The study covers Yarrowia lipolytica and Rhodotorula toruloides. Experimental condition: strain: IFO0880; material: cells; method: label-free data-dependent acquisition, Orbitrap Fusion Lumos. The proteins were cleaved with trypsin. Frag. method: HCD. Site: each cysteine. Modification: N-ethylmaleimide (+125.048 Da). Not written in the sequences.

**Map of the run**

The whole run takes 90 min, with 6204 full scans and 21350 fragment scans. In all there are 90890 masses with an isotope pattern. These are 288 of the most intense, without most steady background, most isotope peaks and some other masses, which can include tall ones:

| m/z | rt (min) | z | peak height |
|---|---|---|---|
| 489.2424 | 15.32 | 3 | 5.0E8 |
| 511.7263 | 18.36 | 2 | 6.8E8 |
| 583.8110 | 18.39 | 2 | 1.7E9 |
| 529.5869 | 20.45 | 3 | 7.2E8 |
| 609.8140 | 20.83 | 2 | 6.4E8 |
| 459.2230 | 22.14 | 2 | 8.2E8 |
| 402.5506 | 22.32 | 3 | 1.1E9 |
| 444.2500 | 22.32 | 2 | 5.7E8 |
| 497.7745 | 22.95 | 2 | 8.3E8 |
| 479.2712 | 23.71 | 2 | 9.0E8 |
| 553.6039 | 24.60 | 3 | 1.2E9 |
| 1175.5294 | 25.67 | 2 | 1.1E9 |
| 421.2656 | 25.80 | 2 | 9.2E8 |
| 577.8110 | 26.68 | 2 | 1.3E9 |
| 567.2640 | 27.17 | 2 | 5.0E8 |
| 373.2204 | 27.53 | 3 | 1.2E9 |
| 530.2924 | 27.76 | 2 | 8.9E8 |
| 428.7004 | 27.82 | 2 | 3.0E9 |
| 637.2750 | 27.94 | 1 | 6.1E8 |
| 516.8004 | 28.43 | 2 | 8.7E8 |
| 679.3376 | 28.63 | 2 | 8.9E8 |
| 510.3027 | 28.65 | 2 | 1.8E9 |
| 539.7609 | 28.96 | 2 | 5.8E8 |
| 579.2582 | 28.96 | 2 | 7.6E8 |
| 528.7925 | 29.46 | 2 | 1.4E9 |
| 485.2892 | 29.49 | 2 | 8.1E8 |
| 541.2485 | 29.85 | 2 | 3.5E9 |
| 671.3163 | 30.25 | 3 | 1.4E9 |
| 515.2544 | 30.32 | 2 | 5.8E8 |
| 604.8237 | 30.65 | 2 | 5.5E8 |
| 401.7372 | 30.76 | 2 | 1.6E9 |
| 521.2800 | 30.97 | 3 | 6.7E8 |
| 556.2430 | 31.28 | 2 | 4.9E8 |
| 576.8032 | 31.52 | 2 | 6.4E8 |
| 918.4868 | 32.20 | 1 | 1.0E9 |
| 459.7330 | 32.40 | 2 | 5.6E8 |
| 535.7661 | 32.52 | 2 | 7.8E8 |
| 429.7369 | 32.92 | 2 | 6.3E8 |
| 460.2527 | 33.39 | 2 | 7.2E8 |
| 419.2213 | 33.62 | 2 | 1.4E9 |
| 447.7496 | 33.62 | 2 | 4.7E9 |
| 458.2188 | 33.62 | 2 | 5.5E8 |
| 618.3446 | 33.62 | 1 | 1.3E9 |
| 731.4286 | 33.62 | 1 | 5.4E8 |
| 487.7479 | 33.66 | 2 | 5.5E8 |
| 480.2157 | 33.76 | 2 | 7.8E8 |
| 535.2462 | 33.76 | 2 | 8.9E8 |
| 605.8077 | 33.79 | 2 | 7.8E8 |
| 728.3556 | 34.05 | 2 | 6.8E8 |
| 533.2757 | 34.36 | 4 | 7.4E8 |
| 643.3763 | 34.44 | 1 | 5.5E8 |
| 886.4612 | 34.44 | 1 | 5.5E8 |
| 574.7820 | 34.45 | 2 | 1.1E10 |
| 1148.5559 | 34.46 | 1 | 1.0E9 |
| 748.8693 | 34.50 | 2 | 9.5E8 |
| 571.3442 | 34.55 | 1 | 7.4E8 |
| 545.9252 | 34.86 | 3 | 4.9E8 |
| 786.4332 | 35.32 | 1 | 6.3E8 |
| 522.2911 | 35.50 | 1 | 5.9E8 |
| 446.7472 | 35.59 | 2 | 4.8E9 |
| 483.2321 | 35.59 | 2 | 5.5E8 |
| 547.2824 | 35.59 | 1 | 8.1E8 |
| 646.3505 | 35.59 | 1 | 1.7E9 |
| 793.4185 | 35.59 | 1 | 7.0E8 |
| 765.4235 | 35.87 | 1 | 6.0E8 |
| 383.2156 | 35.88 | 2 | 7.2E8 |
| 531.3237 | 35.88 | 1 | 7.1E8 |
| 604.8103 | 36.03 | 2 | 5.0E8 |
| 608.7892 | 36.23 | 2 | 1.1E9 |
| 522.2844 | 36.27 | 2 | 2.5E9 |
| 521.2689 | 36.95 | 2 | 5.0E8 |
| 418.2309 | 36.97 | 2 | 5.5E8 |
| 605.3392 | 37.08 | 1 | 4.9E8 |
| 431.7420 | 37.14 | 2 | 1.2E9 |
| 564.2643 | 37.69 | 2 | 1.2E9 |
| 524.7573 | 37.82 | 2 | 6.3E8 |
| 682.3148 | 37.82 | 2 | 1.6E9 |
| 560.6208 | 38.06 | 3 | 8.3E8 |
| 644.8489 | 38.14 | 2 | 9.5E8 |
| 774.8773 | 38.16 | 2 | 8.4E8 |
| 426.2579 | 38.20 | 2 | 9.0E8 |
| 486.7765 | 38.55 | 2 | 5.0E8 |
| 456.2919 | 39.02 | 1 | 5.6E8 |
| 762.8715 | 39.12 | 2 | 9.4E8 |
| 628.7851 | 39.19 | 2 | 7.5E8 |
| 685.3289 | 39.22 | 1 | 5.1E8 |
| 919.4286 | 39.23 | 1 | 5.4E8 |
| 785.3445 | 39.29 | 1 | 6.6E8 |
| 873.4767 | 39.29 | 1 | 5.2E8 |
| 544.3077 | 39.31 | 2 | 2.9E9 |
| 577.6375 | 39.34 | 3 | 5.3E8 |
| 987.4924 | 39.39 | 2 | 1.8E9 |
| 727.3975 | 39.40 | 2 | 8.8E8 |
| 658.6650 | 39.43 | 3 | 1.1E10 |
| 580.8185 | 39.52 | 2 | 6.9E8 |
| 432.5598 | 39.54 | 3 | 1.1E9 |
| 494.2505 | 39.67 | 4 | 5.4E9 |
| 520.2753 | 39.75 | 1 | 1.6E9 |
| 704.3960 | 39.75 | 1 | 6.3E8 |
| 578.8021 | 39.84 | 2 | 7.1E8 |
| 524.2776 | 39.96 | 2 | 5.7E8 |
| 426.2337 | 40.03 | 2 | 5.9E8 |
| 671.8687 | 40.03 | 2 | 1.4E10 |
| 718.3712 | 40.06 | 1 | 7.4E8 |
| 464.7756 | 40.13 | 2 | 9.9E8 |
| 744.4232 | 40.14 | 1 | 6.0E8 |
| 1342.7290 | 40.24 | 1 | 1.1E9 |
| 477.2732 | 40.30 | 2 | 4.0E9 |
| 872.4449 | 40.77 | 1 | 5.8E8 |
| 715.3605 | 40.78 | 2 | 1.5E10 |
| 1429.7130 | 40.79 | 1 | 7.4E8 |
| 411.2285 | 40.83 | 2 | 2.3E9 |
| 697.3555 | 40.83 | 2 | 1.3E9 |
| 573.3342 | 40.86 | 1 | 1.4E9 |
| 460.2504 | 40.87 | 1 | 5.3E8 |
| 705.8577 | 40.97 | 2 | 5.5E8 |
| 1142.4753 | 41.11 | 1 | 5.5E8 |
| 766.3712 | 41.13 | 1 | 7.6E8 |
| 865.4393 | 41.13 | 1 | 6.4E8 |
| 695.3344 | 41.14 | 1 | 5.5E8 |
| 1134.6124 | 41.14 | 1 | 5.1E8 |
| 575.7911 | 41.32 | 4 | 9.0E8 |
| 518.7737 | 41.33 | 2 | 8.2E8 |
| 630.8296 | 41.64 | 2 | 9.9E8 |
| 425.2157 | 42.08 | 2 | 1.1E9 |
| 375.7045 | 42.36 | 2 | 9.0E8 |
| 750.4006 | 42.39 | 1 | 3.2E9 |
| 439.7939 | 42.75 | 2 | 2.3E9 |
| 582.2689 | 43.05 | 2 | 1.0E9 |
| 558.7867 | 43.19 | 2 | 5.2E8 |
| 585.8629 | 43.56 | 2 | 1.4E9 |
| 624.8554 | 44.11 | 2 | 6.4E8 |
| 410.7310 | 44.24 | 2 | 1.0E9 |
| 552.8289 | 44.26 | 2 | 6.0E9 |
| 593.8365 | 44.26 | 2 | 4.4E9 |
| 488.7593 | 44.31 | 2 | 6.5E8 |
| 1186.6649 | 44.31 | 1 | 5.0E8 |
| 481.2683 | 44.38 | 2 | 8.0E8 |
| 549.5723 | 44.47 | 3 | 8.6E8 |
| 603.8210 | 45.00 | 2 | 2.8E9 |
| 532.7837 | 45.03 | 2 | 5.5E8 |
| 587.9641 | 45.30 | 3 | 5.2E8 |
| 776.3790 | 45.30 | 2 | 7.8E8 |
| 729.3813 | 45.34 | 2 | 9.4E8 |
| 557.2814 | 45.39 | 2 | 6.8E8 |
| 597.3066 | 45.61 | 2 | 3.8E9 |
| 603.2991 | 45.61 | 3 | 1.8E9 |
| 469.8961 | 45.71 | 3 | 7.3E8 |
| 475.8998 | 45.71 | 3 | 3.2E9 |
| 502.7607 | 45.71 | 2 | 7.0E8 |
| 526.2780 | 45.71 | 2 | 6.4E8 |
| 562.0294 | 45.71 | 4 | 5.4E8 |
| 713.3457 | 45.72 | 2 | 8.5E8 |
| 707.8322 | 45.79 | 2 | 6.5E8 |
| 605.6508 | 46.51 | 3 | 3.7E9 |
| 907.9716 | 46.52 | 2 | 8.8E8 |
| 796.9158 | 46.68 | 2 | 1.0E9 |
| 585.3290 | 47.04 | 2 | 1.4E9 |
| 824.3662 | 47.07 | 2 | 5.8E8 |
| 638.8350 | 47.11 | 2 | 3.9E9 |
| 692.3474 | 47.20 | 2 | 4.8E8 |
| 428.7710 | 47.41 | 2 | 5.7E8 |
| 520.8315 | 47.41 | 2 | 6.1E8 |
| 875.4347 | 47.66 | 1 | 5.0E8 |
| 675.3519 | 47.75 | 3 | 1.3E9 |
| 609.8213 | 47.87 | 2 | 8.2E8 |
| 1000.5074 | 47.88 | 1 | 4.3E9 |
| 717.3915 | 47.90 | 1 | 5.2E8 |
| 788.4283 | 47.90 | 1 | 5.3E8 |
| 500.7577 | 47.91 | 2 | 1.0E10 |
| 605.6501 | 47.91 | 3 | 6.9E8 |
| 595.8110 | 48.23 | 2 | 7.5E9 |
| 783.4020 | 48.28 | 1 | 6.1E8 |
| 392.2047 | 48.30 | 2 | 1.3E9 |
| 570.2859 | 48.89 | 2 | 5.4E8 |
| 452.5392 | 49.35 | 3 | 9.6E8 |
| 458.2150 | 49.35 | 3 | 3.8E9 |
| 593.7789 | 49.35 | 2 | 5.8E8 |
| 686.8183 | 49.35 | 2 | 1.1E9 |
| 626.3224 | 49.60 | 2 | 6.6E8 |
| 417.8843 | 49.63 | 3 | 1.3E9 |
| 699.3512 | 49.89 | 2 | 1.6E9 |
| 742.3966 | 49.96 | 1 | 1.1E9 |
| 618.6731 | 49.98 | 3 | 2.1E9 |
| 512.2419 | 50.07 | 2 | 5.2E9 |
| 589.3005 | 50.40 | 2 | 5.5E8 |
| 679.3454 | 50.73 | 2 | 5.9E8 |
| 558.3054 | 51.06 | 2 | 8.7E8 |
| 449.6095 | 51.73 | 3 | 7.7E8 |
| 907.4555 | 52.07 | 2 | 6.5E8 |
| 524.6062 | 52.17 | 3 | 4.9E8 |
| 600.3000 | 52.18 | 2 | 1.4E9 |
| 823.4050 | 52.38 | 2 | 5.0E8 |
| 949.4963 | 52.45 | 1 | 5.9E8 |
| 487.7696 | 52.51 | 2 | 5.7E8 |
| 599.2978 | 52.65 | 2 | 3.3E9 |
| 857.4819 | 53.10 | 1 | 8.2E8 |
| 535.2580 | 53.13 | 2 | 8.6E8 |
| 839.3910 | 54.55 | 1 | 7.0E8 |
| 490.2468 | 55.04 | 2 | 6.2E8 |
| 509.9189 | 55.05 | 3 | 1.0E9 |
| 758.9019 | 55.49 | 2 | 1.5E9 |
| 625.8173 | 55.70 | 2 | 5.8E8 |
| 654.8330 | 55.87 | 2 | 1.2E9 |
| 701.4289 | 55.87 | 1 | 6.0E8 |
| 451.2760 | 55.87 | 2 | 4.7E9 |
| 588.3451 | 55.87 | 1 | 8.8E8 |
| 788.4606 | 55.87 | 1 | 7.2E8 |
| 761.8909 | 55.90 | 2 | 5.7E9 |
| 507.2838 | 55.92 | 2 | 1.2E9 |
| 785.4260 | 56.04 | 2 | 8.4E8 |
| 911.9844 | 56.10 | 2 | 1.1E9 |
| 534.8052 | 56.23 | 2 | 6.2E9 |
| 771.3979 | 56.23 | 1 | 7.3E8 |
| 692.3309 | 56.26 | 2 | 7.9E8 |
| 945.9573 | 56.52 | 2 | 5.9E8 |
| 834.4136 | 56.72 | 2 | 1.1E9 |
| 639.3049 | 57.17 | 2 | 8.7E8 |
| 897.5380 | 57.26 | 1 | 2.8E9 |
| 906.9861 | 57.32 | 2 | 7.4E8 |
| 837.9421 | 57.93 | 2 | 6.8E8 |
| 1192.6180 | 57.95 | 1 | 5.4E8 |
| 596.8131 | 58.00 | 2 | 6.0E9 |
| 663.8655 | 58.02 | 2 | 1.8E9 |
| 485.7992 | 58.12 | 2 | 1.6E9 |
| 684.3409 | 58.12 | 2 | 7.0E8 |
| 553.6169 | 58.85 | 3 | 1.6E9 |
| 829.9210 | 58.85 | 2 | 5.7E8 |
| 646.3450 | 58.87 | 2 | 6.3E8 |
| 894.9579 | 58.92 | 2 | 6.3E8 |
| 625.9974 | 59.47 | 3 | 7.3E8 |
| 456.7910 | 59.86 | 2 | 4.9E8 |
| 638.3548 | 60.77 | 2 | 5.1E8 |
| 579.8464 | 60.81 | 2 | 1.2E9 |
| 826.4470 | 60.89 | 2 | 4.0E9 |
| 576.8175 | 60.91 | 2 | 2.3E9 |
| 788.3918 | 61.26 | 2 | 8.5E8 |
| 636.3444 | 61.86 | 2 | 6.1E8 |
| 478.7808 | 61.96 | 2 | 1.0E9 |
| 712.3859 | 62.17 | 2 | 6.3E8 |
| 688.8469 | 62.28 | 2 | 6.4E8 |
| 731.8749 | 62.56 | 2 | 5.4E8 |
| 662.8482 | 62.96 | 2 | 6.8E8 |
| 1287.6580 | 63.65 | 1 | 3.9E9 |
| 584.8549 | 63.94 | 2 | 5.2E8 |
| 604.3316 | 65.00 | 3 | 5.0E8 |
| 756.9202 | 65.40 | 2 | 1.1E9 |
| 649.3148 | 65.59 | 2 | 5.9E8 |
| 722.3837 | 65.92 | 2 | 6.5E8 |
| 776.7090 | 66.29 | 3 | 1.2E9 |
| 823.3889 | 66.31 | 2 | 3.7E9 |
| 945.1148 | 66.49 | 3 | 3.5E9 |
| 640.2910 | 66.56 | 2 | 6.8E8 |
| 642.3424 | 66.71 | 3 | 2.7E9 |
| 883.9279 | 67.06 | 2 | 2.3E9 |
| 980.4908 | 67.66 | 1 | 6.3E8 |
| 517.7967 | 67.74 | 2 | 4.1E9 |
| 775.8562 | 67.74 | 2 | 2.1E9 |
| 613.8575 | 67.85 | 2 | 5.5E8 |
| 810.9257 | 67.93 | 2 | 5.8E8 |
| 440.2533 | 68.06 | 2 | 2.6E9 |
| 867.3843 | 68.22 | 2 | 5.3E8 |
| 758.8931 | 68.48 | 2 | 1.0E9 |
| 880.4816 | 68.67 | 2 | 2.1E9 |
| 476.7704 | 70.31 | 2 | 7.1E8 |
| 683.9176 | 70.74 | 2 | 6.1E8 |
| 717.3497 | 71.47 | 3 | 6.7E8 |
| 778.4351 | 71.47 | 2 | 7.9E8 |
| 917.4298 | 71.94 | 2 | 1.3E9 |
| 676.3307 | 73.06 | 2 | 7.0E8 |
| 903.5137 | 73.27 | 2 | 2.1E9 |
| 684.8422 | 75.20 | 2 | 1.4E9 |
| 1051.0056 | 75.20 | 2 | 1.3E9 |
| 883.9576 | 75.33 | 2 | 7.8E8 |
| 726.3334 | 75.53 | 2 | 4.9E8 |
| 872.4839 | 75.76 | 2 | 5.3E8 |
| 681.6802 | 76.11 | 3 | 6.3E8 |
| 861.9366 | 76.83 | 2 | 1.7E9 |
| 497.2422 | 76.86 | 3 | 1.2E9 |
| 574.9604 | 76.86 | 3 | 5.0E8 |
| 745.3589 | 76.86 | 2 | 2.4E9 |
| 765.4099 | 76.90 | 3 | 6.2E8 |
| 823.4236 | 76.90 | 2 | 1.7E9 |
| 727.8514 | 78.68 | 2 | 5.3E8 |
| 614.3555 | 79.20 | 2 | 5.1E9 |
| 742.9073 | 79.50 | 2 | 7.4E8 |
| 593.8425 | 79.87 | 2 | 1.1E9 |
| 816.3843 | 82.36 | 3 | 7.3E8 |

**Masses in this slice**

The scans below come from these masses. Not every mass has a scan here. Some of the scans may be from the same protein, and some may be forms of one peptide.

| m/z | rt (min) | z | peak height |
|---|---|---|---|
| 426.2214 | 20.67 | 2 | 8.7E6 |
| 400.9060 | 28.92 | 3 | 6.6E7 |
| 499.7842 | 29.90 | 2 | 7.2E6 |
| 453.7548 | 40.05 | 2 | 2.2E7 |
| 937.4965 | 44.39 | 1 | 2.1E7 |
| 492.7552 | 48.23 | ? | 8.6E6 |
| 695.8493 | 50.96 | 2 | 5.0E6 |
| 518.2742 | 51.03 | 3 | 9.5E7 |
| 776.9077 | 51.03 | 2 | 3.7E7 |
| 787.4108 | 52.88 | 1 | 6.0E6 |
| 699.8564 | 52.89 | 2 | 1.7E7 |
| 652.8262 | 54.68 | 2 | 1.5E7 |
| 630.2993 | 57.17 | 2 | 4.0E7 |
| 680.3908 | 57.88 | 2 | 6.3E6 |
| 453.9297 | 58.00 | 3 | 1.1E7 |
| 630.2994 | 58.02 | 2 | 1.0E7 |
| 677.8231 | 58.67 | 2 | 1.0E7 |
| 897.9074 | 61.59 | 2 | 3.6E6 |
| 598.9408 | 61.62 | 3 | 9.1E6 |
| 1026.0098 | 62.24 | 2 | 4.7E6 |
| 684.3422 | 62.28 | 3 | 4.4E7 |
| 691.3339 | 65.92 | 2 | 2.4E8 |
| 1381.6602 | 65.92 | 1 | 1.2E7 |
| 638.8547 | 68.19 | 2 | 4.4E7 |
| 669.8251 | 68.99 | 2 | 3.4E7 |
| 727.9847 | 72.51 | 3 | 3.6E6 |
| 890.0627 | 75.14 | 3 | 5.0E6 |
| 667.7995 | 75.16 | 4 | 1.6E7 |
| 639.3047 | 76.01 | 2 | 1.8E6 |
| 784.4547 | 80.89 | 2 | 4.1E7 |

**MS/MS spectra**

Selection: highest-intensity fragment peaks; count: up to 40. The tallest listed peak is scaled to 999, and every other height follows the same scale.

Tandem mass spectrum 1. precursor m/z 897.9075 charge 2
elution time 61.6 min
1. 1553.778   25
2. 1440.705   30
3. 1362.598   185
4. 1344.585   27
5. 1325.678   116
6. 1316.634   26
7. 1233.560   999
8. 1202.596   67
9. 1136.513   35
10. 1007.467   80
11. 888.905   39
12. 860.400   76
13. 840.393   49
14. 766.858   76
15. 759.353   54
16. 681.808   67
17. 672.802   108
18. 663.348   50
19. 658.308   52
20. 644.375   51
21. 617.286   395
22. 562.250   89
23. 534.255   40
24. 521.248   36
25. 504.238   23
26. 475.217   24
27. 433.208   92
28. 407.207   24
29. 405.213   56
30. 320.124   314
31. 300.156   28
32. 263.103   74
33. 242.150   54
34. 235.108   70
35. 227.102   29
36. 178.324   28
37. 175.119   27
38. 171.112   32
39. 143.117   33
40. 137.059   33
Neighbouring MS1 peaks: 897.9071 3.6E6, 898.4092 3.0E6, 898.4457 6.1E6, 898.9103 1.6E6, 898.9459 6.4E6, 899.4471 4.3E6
Rank 1: DFGLEPEFTTHNTMR (confidence 0.99)
From: Elongation factor 3 (RHTO0S_07e00760g, A0A061AZA9)
Peaks accounted for:
175.119,y1
407.207,y3
521.248,y4
658.308,y5
759.353,y6
860.400,y7
1007.467,y8
504.238,y8^2+
1136.513,y9
1233.560,y10
617.286,y10^2+
1362.598,y11
681.808,y11^2+
766.858,y13^2+
840.393,y14^2+
263.103,b2
320.124,b3
433.208,b4
562.250,b5
1344.585,y11-H2O
672.802,y11-H2O^2+
235.108,a2
405.213,a4
534.255,a5
888.905,prec-H2O^2+
143.117,int(GL-CO)
171.112,int(GL)
227.102,int(EP)
300.156,int(GLE)
475.217,int(PEFT)

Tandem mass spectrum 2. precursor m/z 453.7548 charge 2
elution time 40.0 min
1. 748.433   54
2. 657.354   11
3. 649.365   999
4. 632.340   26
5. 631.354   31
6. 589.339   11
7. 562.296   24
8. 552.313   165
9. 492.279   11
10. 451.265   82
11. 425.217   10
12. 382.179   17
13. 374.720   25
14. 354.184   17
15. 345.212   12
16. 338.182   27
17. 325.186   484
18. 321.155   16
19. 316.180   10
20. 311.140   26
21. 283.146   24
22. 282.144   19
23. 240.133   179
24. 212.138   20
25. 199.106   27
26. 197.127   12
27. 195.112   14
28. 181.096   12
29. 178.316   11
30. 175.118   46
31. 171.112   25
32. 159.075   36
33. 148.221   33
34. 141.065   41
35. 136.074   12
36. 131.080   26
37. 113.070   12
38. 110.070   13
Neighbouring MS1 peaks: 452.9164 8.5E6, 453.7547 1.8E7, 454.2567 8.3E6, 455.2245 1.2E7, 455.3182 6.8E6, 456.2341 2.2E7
Rank 1: GTVPTLYR (confidence 0.98)
From: Mitochondrial carrier domain-containing protein (AAT19DRAFT_8434, A0A2T0AH89)
Peaks accounted for:
175.118,y1
338.182,y2
451.265,y3
552.313,y4
649.365,y5
325.186,y5^2+
748.433,y6
374.720,y6^2+
159.075,b2
321.155,y2-NH3
631.354,y5-H2O
632.340,y5-NH3
316.180,y5-H2O^2+
141.065,b2-H2O
240.133,b3-H2O
131.080,a2
171.112,int(PT-CO)
181.096,int(PT-H2O)
197.127,int(VP)
199.106,int(PT)
136.074,Y immonium

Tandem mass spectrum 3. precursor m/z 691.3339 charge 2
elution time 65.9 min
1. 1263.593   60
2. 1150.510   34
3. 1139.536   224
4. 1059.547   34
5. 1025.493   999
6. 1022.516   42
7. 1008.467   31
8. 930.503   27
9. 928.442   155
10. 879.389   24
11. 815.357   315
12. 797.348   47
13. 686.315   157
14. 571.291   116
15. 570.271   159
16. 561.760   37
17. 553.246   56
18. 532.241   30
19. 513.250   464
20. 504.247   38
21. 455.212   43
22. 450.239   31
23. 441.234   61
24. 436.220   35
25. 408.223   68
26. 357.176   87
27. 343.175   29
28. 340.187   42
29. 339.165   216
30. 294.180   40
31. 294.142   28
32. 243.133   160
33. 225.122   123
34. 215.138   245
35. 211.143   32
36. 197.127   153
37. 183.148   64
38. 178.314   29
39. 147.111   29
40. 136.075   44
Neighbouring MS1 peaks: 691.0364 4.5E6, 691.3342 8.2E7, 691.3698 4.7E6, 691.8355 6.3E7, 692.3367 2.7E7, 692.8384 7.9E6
Rank 1: ELNPLEDYNFK (confidence 0.99)
From: Elongation factor 3 (RHTO0S_07e00760g, A0A061AZA9)
Peaks accounted for:
147.111,y1
294.180,y2
408.223,y3
571.291,y4
686.315,y5
815.357,y6
928.442,y7
1025.493,y8
513.250,y8^2+
1139.536,y9
570.271,y9^2+
243.133,b2
357.176,b3
797.348,y6-H2O
1008.467,y8-NH3
504.247,y8-H2O^2+
561.760,y9-NH3^2+
225.122,b2-H2O
339.165,b3-H2O
436.220,b4-H2O
215.138,a2
183.148,int(PL-CO)
211.143,int(PL)
340.187,int(PLE)
455.212,int(PLED)
136.075,Y immonium

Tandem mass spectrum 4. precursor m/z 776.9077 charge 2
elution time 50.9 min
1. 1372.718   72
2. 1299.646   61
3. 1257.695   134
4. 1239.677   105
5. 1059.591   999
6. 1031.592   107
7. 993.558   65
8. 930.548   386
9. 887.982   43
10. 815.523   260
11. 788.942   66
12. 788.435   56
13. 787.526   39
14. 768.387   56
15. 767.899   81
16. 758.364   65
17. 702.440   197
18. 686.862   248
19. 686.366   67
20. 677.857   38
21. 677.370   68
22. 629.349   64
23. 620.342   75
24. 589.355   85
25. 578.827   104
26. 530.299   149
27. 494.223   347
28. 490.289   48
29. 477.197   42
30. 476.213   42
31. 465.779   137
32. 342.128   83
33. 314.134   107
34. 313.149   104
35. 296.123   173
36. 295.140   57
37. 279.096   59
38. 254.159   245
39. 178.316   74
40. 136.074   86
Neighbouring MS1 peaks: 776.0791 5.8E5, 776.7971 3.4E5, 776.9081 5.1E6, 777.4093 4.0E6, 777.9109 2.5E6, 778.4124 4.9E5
Rank 1: RPHVVILDEPTNY (confidence 0.99)
From: Elongation factor 3 (RHTO0S_07e00760g, A0A061AZA9)
Peaks accounted for:
296.123,y2
494.223,y4
1299.646,y11
254.159,b2
490.289,b4
589.355,b5
702.440,b6
815.523,b7
930.548,b8
465.779,b8^2+
1059.591,b9
530.299,b9^2+
578.827,b10^2+
1257.695,b11
629.349,b11^2+
686.366,b12^2+
279.096,y2-NH3
476.213,y4-H2O
477.197,y4-NH3
1239.677,b11-H2O
620.342,b11-H2O^2+
677.370,b12-H2O^2+
677.857,b12-NH3^2+
787.526,a7
1031.592,a9
767.899,prec-H2O^2+
768.387,prec-NH3^2+
295.140,int(PTN-H2O)
313.149,int(PTN)
342.128,int(DEP)
136.074,Y immonium

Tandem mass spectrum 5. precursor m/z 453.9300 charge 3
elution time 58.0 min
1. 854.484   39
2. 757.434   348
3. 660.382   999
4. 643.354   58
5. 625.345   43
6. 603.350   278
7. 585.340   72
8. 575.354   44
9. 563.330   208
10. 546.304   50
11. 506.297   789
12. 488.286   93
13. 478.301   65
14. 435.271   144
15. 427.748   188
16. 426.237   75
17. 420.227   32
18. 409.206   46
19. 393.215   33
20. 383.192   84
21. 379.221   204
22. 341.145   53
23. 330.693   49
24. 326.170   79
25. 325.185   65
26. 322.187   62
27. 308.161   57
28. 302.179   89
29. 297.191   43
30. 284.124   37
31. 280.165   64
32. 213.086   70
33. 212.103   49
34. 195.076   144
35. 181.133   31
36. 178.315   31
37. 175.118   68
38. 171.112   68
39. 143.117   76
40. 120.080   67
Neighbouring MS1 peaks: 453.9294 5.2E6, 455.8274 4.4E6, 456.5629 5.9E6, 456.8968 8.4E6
Rank 1: KYTIPPPQLFR (confidence 0.99)
From: RHTO0S06e02124g1_1 (RHTO0S_06e02124g, A0A061AV67)
Peaks accounted for:
175.118,y1
322.187,y2
435.271,y3
563.330,y4
660.382,y5
330.693,y5^2+
757.434,y6
379.221,y6^2+
854.484,y7
427.748,y7^2+
393.215,b3
506.297,b4
603.350,b5
302.179,b5^2+
546.304,y4-NH3
643.354,y5-NH3
488.286,b4-H2O
585.340,b5-H2O
478.301,a4
575.354,a5
420.227,int(PPPQ)
120.080,F immonium

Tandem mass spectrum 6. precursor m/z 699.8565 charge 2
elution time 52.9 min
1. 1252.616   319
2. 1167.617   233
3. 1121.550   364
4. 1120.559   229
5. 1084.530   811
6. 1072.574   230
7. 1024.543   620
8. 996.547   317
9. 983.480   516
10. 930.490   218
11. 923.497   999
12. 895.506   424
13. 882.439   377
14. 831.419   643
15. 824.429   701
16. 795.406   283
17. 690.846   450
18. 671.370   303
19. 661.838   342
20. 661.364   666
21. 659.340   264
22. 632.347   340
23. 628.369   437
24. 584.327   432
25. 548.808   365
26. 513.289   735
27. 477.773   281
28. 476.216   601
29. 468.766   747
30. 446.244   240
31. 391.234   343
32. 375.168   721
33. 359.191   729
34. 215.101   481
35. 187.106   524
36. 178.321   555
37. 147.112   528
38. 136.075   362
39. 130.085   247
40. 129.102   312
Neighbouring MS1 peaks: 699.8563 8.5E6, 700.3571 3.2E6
Rank 1: RYIVEYVTCK (confidence 0.99)
From: RHTO0S06e02124g1_1 (RHTO0S_06e02124g, A0A061AV67)
Peaks accounted for:
147.112,y1
375.168,y2
476.216,y3
661.364,b5
824.429,b6
923.497,b7
1024.543,b8
129.102,y1-H2O
130.085,y1-NH3
895.506,a7
996.547,a8
690.846,prec-H2O^2+
136.075,Y immonium

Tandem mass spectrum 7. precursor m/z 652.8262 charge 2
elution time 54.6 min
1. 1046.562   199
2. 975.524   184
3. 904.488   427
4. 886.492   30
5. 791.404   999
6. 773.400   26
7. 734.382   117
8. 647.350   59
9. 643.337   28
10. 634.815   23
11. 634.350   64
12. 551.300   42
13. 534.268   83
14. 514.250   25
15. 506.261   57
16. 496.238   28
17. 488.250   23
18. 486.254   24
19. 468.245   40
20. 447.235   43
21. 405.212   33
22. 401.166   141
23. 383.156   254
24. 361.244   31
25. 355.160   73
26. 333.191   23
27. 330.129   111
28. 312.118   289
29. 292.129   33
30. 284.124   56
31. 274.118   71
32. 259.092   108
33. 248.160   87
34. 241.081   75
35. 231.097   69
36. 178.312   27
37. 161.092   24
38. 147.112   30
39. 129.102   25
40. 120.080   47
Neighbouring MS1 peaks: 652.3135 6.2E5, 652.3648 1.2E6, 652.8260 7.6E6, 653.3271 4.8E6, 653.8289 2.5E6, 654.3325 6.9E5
Rank 1: Q(+0.98)EAAIGSLSGGWK (confidence 0.99)
From: Elongation factor 3 (RHTO0S_07e00760g, A0A061AZA9)
Peaks accounted for:
147.112,y1
333.191,y2
447.235,y4
534.268,y5
647.350,y6
734.382,y7
791.404,y8
904.488,y9
975.524,y10
1046.562,y11
259.092,b2
330.129,b3
401.166,b4
514.250,b5
129.102,y1-H2O
773.400,y8-H2O
241.081,b2-H2O
312.118,b3-H2O
383.156,b4-H2O
496.238,b5-H2O
231.097,a2
486.254,a5

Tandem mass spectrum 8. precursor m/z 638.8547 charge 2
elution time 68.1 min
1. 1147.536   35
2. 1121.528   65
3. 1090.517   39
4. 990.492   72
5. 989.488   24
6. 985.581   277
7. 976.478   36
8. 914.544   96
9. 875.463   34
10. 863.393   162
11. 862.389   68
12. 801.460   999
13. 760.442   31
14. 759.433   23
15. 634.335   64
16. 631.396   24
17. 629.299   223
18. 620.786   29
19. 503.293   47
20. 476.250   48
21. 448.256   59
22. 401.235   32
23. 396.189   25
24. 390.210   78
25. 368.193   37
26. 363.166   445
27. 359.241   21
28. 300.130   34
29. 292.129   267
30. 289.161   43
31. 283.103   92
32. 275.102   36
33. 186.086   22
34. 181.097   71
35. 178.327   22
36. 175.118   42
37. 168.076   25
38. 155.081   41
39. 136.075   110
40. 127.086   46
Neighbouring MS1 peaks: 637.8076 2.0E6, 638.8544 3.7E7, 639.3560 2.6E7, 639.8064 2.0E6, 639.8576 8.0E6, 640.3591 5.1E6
Rank 1: YQAIPSFPVVR (confidence 0.90)
From: RHTO0S01e00408g1_1 (RHTO0S_01e00408g, A0A061AD66)
Peaks accounted for:
175.118,y1
801.460,y7
401.235,y7^2+
914.544,y8
985.581,y9
292.129,b2
363.166,b3
476.250,b4
275.102,b2-NH3
448.256,a4
136.075,Y immonium

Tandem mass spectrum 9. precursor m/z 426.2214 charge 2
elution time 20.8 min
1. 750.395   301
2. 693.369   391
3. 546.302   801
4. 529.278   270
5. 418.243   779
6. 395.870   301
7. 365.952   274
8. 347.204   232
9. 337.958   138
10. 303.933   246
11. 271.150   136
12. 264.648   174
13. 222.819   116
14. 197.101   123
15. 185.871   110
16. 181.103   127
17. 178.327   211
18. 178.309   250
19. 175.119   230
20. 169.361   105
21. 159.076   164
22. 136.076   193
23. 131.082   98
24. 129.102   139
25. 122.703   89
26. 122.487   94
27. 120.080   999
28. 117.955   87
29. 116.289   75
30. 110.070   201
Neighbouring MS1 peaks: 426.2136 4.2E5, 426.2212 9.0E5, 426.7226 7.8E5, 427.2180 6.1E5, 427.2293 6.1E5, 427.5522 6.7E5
Rank 1: TGFQAATR (confidence 0.99)
From: RHTO0S06e02124g1_1 (RHTO0S_06e02124g, A0A061AV67)
Peaks accounted for:
175.119,y1
347.204,y3
418.243,y4
546.302,y5
693.369,y6
750.395,y7
159.076,b2
529.278,y5-NH3
264.648,y5-H2O^2+
131.082,a2
120.080,F immonium

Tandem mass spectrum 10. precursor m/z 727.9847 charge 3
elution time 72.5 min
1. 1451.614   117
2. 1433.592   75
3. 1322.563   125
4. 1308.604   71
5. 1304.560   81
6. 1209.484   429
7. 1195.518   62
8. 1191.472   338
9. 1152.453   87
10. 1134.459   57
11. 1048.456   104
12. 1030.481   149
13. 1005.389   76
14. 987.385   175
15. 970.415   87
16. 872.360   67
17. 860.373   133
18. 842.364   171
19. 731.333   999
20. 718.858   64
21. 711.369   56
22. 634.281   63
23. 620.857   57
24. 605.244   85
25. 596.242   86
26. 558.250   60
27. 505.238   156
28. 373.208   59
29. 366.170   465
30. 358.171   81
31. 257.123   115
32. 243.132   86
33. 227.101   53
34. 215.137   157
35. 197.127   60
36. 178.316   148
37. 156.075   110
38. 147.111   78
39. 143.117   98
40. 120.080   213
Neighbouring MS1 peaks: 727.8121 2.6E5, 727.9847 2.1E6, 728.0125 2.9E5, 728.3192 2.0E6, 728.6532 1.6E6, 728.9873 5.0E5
Rank 1: EIESHFM(+15.99)DFGLEPEFTTH (confidence 0.70); EIESH(+15.99)FMDFGLEPEFTTH (confidence 0.25)
The peaks do not settle the modification site.
From: Elongation factor 3 (RHTO0S_07e00760g, A0A061AZA9)
Fragments explained for the first candidate:
156.075,y1
257.123,y2
358.171,y3
505.238,y4
634.281,y5
731.333,y6
366.170,y6^2+
860.373,y7
1030.481,y9
970.415,y16^2+
243.132,b2
1005.389,b8
1152.453,b9
1209.484,b10
605.244,b10^2+
1322.563,b11
1451.614,b12
842.364,y7-H2O
872.360,b7-H2O
987.385,b8-H2O
1134.459,b9-H2O
1191.472,b10-H2O
596.242,b10-H2O^2+
1304.560,b11-H2O
1433.592,b12-H2O
215.137,a2
227.101,int(EP)
120.080,F immonium

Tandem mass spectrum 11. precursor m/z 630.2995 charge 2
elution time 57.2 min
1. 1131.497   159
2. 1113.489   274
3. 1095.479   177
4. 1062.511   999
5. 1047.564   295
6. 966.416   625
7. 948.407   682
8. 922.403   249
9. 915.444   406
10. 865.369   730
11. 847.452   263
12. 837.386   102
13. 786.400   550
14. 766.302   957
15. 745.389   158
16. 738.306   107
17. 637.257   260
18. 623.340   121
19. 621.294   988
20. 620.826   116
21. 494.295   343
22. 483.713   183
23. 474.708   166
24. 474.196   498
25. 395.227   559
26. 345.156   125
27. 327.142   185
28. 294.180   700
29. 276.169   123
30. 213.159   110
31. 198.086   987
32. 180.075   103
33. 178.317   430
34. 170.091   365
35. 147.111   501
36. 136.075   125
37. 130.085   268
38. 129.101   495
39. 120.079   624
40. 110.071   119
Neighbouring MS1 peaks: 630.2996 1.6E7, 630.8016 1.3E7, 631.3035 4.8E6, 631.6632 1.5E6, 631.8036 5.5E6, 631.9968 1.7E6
Rank 1: QS(-18.01)FEYEVTFK (confidence 0.90)
From: Elongation factor 3 (RHTO0S_07e00760g, A0A061AZA9)
Peaks accounted for:
147.111,y1
294.180,y2
395.227,y3
494.295,y4
623.340,y5
786.400,y6
915.444,y7
1062.511,y8
198.086,b2
345.156,b3
474.196,b4
637.257,b5
766.302,b6
865.369,b7
966.416,b8
1113.489,b9
129.101,y1-H2O
130.085,y1-NH3
276.169,y2-H2O
180.075,b2-H2O
327.142,b3-H2O
948.407,b8-H2O
1095.479,b9-H2O
170.091,a2
738.306,a6
621.294,prec-H2O^2+
120.079,F immonium
136.075,Y immonium

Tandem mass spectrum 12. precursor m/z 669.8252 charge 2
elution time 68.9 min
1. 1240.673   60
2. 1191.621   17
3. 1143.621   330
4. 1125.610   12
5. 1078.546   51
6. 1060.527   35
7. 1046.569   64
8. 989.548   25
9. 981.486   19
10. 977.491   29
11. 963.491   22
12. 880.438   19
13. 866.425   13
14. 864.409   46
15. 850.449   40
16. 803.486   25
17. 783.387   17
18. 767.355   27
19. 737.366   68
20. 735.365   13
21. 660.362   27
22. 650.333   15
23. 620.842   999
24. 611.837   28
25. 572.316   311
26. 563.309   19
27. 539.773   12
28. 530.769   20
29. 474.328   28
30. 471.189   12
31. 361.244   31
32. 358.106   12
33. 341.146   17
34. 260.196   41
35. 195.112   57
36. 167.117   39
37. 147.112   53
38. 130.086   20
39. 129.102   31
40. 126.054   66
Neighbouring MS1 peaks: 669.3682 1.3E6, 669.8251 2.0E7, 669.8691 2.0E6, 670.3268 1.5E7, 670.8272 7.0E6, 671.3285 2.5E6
Rank 1: EMDLLSSIDSTK (confidence 0.90)
From: DUF3752 domain-containing protein (FGENESH: predicted gene_6.122, A0A0K3CC91)
Peaks accounted for:
147.112,y1
650.333,y6
737.366,y7
850.449,y8
129.102,y1-H2O
130.086,y1-NH3
358.106,b3-H2O
471.189,b4-H2O

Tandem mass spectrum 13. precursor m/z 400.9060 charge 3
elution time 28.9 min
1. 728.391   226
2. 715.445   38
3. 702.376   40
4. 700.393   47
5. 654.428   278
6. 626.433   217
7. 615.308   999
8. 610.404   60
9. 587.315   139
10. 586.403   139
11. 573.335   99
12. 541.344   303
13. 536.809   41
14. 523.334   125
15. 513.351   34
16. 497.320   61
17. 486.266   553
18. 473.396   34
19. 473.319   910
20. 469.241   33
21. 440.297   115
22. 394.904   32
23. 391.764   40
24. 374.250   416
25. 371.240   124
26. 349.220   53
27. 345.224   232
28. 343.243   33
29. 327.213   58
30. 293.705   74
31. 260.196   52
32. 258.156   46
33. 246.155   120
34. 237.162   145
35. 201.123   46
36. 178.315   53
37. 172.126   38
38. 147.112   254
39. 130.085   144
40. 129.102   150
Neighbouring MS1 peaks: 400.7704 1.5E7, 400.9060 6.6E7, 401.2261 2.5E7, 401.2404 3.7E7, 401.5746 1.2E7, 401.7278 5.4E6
Rank 1: RTIDEIVARK (confidence 0.99)
From: Elongation factor 3 (RHTO0S_07e00760g, A0A061AZA9)
Peaks accounted for:
147.112,y1
374.250,y3
473.319,y4
237.162,y4^2+
586.403,y5
293.705,y5^2+
715.445,y6
258.156,b2
371.240,b3
486.266,b4
615.308,b5
728.391,b6
129.102,y1-H2O
130.085,y1-NH3
349.220,y6-H2O^2+
469.241,b4-NH3
343.243,a3
587.315,a5
700.393,a6
394.904,prec-H2O^3+
327.213,int(VAR)
440.297,int(IVAR)

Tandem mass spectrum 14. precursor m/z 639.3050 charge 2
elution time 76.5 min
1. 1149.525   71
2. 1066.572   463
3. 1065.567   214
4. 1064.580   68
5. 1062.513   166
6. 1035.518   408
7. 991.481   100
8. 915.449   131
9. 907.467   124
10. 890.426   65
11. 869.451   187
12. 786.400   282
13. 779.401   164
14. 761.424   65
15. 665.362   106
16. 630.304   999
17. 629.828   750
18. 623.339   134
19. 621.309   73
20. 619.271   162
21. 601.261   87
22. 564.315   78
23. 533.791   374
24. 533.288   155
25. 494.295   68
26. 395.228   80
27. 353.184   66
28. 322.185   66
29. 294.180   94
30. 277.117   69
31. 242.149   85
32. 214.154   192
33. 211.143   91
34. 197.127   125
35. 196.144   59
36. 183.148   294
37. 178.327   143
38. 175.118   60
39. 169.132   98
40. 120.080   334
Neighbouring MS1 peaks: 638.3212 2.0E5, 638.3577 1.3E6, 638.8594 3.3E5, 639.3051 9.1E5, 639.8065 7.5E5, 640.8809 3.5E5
Relative to scan 11, this peptide measures about 18.01 Da heavier. Shared peaks include scan 11's y2, y3, y4, y5, y6, y7 and y8.
Rank 1: QSFEYEVTFK (confidence 0.99)
From: Elongation factor 3 (RHTO0S_07e00760g, A0A061AZA9)
Peaks accounted for:
294.180,y2
395.228,y3
494.295,y4
623.339,y5
786.400,y6
915.449,y7
1062.513,y8
630.304,prec-H2O^2+
120.080,F immonium

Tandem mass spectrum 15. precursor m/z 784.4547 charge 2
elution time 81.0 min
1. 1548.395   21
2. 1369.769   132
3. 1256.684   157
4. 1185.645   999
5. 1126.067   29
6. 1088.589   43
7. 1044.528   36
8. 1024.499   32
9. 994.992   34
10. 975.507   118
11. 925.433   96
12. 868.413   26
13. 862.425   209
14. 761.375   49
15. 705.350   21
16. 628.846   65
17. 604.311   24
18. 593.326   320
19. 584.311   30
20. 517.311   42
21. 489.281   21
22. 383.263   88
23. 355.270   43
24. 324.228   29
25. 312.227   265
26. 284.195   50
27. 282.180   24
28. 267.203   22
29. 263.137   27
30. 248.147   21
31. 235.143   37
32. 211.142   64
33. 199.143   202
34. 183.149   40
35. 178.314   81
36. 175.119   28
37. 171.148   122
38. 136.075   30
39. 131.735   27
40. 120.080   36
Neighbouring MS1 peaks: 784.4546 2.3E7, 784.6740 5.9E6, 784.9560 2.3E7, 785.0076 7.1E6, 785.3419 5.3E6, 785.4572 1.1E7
Rank 1: VVLAPLLTEDSLAAR (confidence 0.99)
From: Proteophosphoglycan 5 (AAT19DRAFT_15959, A0A2T0A5K0)
Peaks accounted for:
175.119,y1
517.311,y5
761.375,y7
862.425,y8
975.507,y9
1088.589,y10
1185.645,y11
593.326,y11^2+
1256.684,y12
628.846,y12^2+
1369.769,y13
199.143,b2
312.227,b3
383.263,b4
171.148,a2
355.270,a4
183.149,int(PL-CO)
211.142,int(PL)
282.180,int(LAP)
284.195,int(VLA)
324.228,int(PLL)

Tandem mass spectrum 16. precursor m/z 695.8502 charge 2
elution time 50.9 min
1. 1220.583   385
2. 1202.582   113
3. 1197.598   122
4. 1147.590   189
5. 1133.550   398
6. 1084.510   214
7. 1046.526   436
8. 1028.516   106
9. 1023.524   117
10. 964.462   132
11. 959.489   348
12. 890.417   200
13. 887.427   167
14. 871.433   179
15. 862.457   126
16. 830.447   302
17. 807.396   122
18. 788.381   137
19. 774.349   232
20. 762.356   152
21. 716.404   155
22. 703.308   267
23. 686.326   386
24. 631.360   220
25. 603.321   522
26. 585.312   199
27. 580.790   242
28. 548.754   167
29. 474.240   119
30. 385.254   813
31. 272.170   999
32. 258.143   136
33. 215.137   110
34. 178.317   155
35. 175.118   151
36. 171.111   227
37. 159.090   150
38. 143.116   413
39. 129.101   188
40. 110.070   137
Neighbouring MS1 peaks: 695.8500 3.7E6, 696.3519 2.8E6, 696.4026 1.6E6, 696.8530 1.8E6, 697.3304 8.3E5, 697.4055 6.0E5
Rank 1: GLSSSENIW(+31.99)LPR (confidence 0.90)
From: Elongation factor 3 (RHTO0S_07e00760g, A0A061AZA9)
Peaks accounted for:
175.118,y1
272.170,y2
385.254,y3
603.321,y4
716.404,y5
830.447,y6
959.489,y7
1046.526,y8
1133.550,y9
1220.583,y10
171.111,b2
258.143,b3
788.381,b8
585.312,y4-H2O
1028.516,y8-H2O
1202.582,y10-H2O
143.116,a2
159.090,W immonium

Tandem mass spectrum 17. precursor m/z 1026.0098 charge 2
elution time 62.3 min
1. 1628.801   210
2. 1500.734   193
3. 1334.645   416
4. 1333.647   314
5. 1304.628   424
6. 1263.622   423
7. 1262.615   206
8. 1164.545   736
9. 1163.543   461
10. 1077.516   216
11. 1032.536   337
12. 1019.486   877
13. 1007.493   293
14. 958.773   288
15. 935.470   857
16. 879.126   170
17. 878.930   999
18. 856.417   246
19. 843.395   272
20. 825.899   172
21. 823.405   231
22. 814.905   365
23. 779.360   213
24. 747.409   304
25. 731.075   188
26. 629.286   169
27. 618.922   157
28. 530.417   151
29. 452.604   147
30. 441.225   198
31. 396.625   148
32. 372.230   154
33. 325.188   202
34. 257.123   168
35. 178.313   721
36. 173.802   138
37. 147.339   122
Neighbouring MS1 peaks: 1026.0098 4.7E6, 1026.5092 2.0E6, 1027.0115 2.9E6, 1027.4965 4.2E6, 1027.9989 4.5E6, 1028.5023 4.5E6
Rank 1: MRHVGFQYPTSPVQQLY (confidence 0.90)
From: Elongation factor 3 (RHTO0S_07e00760g, A0A061AZA9)
Peaks accounted for:
747.409,y6
935.470,y8
1032.536,y9
856.417,b7
1019.486,b8
1304.628,b11
1500.734,b13
1628.801,b14
814.905,b14^2+
878.930,b15^2+
257.123,int(QQ)
325.188,int(PVQ)
441.225,int(HVGF)

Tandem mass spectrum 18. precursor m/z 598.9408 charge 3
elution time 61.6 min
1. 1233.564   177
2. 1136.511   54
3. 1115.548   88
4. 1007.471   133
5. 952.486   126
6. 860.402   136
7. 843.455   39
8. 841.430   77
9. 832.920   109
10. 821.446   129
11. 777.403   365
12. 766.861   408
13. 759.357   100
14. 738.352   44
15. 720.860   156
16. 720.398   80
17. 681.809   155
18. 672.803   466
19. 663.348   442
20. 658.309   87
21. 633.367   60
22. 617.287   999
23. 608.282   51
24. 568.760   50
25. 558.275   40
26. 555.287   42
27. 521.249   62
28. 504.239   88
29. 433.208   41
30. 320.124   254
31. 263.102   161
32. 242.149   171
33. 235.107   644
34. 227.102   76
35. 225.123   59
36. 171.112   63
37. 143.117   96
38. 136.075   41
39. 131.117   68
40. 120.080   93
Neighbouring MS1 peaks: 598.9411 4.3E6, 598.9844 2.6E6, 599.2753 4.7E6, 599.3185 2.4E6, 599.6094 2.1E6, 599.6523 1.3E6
The same neutral mass as scan 1, in a different charge state and at about the same time. Recurring here: that scan's y7, y8, y8^2+, y9, y10, y10^2+, y11^2+ and y13^2+.
Rank 1: DFGLEPEFTTHNTMR (confidence 0.99)
From: Elongation factor 3 (RHTO0S_07e00760g, A0A061AZA9)
Peaks accounted for:
521.249,y4
658.309,y5
759.357,y6
860.402,y7
1007.471,y8
504.239,y8^2+
1136.511,y9
568.760,y9^2+
1233.564,y10
617.287,y10^2+
681.809,y11^2+
738.352,y12^2+
766.861,y13^2+
263.102,b2
320.124,b3
433.208,b4
608.282,y10-H2O^2+
672.803,y11-H2O^2+
235.107,a2
143.117,int(GL-CO)
171.112,int(GL)
227.102,int(EP)
120.080,F immonium

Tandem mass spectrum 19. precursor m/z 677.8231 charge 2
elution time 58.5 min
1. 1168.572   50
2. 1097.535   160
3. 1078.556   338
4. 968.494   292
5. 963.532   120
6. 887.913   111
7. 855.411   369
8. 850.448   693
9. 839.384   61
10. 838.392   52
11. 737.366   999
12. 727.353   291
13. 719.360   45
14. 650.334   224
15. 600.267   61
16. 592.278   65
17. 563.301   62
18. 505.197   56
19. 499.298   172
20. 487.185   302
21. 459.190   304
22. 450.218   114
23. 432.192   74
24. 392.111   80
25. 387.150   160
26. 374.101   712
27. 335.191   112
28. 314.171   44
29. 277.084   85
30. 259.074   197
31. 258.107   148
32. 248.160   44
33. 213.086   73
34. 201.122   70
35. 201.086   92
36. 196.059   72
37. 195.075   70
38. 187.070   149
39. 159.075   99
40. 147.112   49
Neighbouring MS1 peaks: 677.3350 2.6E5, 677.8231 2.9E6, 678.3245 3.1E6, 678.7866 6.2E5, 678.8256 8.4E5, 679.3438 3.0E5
Against scan 12, the neutral mass is about 16.00 Da heavier. The peaks in common include that scan's y1, y6, y7 and y8.
Rank 1: EM(+15.99)DLLSSIDSTK (confidence 0.99)
From: DUF3752 domain-containing protein (FGENESH: predicted gene_6.122, A0A0K3CC91)
Peaks accounted for:
147.112,y1
248.160,y2
335.191,y3
450.218,y4
563.301,y5
650.334,y6
737.366,y7
850.448,y8
963.532,y9
1078.556,y10
277.084,b2
392.111,b3
505.197,b4
719.360,y7-H2O
213.086,b2-CH4SO
259.074,b2-H2O
374.101,b3-H2O
487.185,b4-H2O
600.267,b5-H2O
201.122,int(LS)

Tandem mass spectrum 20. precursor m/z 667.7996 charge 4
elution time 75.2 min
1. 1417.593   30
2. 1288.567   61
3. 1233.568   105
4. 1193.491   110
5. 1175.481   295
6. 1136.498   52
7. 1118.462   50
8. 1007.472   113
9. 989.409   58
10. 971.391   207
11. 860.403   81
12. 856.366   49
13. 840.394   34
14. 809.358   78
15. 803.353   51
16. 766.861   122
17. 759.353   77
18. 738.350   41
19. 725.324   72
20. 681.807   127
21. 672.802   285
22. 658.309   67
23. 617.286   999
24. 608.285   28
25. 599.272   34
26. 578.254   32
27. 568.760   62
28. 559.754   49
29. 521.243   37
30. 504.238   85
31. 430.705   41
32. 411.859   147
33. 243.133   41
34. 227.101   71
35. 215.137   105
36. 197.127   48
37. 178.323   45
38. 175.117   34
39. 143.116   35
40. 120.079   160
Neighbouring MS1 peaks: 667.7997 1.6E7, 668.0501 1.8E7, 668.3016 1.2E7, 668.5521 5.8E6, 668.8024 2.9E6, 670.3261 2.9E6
Relative to scan 18, this peptide measures about 873.37 Da heavier. Shared peaks include scan 18's y8, y8^2+, y9^2+, y10, y10^2+, y11^2+, y12^2+ and y13^2+. Shifted by that mass: that scan's b3 to 1193.491 (b10 here).
Rank 1: EIESHFMDFGLEPEFTTHNTMR (confidence 0.99)
From: Elongation factor 3 (RHTO0S_07e00760g, A0A061AZA9)
Peaks accounted for:
175.117,y1
521.243,y4
658.309,y5
759.353,y6
860.403,y7
430.705,y7^2+
1007.472,y8
504.238,y8^2+
568.760,y9^2+
1233.568,y10
617.286,y10^2+
411.859,y10^3+
681.807,y11^2+
738.350,y12^2+
766.861,y13^2+
840.394,y14^2+
809.358,y20^3+
243.133,b2
989.409,b8
1193.491,b10
559.754,y9-H2O^2+
608.285,y10-H2O^2+
672.802,y11-H2O^2+
578.254,b5-H2O
725.324,b6-H2O
856.366,b7-H2O
971.391,b8-H2O
1118.462,b9-H2O
1175.481,b10-H2O
1288.567,b11-H2O
1417.593,b12-H2O
215.137,a2
227.101,int(EP)
120.079,F immonium

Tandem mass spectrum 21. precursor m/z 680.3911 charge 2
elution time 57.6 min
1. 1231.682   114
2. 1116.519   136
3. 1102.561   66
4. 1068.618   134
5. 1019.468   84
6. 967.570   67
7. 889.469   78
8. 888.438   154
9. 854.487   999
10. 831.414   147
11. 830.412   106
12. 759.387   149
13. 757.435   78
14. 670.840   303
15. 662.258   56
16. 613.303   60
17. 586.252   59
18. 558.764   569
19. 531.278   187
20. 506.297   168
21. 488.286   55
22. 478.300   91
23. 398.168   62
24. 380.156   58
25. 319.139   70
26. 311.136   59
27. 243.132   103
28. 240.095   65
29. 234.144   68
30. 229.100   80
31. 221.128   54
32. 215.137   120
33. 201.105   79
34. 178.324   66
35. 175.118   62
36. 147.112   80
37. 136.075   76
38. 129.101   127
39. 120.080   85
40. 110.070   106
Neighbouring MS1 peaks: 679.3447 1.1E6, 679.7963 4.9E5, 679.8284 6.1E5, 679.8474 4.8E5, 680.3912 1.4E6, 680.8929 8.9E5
The same neutral mass as scan 5, in a different charge state and at about the same time. Shared peaks include scan 5's b4, y1, y6 and y7.
Rank 1: KYTIPPPQLFR (confidence 0.99)
From: RHTO0S06e02124g1_1 (RHTO0S_06e02124g, A0A061AV67)
Peaks accounted for:
175.118,y1
757.435,y6
854.487,y7
967.570,y8
1068.618,y9
1231.682,y10
506.297,b4
488.286,b4-H2O
478.300,a4
120.080,F immonium
136.075,Y immonium

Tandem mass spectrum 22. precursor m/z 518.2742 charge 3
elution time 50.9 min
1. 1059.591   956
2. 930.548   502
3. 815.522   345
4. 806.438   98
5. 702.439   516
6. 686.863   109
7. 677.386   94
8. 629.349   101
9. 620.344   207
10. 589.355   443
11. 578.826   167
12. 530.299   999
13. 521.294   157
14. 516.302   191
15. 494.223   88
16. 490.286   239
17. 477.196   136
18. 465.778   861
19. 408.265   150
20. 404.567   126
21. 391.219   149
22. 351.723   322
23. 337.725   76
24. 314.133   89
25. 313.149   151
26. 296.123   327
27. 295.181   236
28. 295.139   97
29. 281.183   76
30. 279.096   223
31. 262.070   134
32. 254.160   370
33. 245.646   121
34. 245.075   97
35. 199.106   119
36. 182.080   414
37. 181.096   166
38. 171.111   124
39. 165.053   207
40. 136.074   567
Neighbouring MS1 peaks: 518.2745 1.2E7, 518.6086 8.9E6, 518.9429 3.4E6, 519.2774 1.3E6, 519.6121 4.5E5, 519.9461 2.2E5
The same neutral mass as scan 4, in a different charge state and at about the same time. The peaks in common include that scan's b8, b8^2+, b9, b9^2+, b10^2+, b11^2+, y2 and y4.
Rank 1: RPHVVILDEPTNY (confidence 0.99)
From: Elongation factor 3 (RHTO0S_07e00760g, A0A061AZA9)
Peaks accounted for:
182.080,y1
296.123,y2
494.223,y4
254.160,b2
391.219,b3
490.286,b4
245.646,b4^2+
589.355,b5
295.181,b5^2+
702.439,b6
351.723,b6^2+
815.522,b7
408.265,b7^2+
930.548,b8
465.778,b8^2+
1059.591,b9
530.299,b9^2+
578.826,b10^2+
629.349,b11^2+
279.096,y2-NH3
477.196,y4-NH3
521.294,b9-H2O^2+
620.344,b11-H2O^2+
171.111,int(PT-CO)
181.096,int(PT-H2O)
199.106,int(PT)
245.075,int(DE)
295.139,int(PTN-H2O)
313.149,int(PTN)
136.074,Y immonium

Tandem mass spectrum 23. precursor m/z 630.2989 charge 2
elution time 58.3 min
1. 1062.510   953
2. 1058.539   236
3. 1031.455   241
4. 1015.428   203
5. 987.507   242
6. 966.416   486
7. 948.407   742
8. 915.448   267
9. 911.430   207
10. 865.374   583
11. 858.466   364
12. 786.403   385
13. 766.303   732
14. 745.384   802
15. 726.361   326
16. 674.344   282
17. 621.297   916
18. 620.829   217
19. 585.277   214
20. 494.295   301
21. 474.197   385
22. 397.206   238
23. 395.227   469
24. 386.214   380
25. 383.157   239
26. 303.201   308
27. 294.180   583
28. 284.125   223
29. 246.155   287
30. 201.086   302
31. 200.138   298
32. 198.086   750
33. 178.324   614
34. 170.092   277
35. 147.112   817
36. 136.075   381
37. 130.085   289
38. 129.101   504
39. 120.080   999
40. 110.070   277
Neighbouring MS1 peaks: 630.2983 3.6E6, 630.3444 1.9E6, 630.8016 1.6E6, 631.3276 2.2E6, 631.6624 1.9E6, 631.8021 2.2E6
The same precursor as scan 11. Shared peaks include that scan's b8, y1, y2, y3, y4, y6, y7 and y8.
Rank 1: QS(-18.01)FEYEVTFK (confidence 0.90)
From: Elongation factor 3 (RHTO0S_07e00760g, A0A061AZA9)
Peaks accounted for:
147.112,y1
294.180,y2
395.227,y3
494.295,y4
786.403,y6
915.448,y7
1062.510,y8
198.086,b2
474.197,b4
766.303,b6
865.374,b7
966.416,b8
129.101,y1-H2O
130.085,y1-NH3
948.407,b8-H2O
170.092,a2
621.297,prec-H2O^2+
120.080,F immonium
136.075,Y immonium

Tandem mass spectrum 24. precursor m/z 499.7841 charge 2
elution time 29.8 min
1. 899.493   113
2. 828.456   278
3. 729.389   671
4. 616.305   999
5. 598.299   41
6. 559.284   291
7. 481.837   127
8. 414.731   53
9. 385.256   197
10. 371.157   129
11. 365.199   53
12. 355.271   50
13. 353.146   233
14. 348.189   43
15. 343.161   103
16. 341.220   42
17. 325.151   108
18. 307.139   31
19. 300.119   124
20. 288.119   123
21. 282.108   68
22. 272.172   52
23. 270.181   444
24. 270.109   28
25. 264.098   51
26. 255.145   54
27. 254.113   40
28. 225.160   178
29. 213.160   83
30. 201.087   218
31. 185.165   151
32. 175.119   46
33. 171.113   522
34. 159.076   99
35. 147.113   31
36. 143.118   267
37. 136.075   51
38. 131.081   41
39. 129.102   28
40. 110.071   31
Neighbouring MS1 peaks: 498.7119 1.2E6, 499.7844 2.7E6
Rank 1: VAVLGPNGSGK (confidence 0.99)
From: Elongation factor 3 (RHTO0S_07e00760g, A0A061AZA9)
Peaks accounted for:
147.113,y1
348.189,y4
559.284,y6
616.305,y7
729.389,y8
365.199,y8^2+
828.456,y9
414.731,y9^2+
899.493,y10
171.113,b2
270.181,b3
129.102,y1-H2O
598.299,y7-H2O
143.118,a2
185.165,int(VL-CO)
213.160,int(VL)
341.220,int(AVLG)

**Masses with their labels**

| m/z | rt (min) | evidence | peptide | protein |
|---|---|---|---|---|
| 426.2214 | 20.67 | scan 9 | TGFQAATR | RHTO0S06e02124g1_1 (A0A061AV67) |
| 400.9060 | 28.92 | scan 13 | RTIDEIVARK | Elongation factor 3 (A0A061AZA9) |
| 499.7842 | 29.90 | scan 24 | VAVLGPNGSGK | Elongation factor 3 (A0A061AZA9) |
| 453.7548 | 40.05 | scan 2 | GTVPTLYR | Mitochondrial carrier domain-containing protein (A0A2T0AH89) |
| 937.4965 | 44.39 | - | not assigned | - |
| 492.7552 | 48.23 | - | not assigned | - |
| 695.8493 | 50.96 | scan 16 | GLSSSENIW(+31.99)LPR | Elongation factor 3 (A0A061AZA9) |
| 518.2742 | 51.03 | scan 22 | RPHVVILDEPTNY | Elongation factor 3 (A0A061AZA9) |
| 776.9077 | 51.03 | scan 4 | RPHVVILDEPTNY | Elongation factor 3 (A0A061AZA9) |
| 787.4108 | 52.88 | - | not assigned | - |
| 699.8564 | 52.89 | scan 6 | RYIVEYVTCK | RHTO0S06e02124g1_1 (A0A061AV67) |
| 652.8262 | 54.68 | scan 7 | Q(+0.98)EAAIGSLSGGWK | Elongation factor 3 (A0A061AZA9) |
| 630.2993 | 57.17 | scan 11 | QS(-18.01)FEYEVTFK | Elongation factor 3 (A0A061AZA9) |
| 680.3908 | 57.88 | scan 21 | KYTIPPPQLFR | RHTO0S06e02124g1_1 (A0A061AV67) |
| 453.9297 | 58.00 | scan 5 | KYTIPPPQLFR | RHTO0S06e02124g1_1 (A0A061AV67) |
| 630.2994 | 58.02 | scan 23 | QS(-18.01)FEYEVTFK | Elongation factor 3 (A0A061AZA9) |
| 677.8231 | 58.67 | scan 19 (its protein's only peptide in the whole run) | EM(+15.99)DLLSSIDSTK | DUF3752 domain-containing protein (A0A0K3CC91) (rests on one peptide) |
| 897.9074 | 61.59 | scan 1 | DFGLEPEFTTHNTMR | Elongation factor 3 (A0A061AZA9) |
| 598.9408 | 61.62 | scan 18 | DFGLEPEFTTHNTMR | Elongation factor 3 (A0A061AZA9) |
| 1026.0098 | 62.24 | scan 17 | MRHVGFQYPTSPVQQLY | Elongation factor 3 (A0A061AZA9) |
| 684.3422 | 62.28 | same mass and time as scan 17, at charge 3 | MRHVGFQYPTSPVQQLY | Elongation factor 3 (A0A061AZA9) |
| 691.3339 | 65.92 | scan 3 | ELNPLEDYNFK | Elongation factor 3 (A0A061AZA9) |
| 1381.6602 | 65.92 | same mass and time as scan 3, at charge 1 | ELNPLEDYNFK | Elongation factor 3 (A0A061AZA9) |
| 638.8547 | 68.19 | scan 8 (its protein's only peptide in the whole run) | YQAIPSFPVVR | RHTO0S01e00408g1_1 (A0A061AD66) (rests on one peptide) |
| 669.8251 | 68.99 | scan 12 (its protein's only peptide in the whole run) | EMDLLSSIDSTK | DUF3752 domain-containing protein (A0A0K3CC91) (rests on one peptide) |
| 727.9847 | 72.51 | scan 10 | EIESHFM(+15.99)DFGLEPEFTTH (site uncertain) | Elongation factor 3 (A0A061AZA9) |
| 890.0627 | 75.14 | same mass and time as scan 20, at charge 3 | EIESHFMDFGLEPEFTTHNTMR | Elongation factor 3 (A0A061AZA9) |
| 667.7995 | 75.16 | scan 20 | EIESHFMDFGLEPEFTTHNTMR | Elongation factor 3 (A0A061AZA9) |
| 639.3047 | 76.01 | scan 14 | QSFEYEVTFK | Elongation factor 3 (A0A061AZA9) |
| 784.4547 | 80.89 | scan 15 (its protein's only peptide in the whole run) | VVLAPLLTEDSLAAR | Proteophosphoglycan 5 (A0A2T0A5K0) (rests on one peptide) |

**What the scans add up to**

- Scans 1, 3, 4, 7, 10, 11, 13, 14, 16, 17, 18, 20, 22, 23 and 24: 11 peptides of Elongation factor 3 (RHTO0S_07e00760g, A0A061AZA9). These scans cover residues 574-586, 678-688, 708-724, 736-746, 837-846, 850-871, 904-925 and 944-956 of its 1073 residues.
- Scans 5, 6, 9 and 21: 3 peptides of RHTO0S06e02124g1_1 (RHTO0S_06e02124g, A0A061AV67). These scans cover residues 245-255, 317-326 and 360-367 of its 375 residues.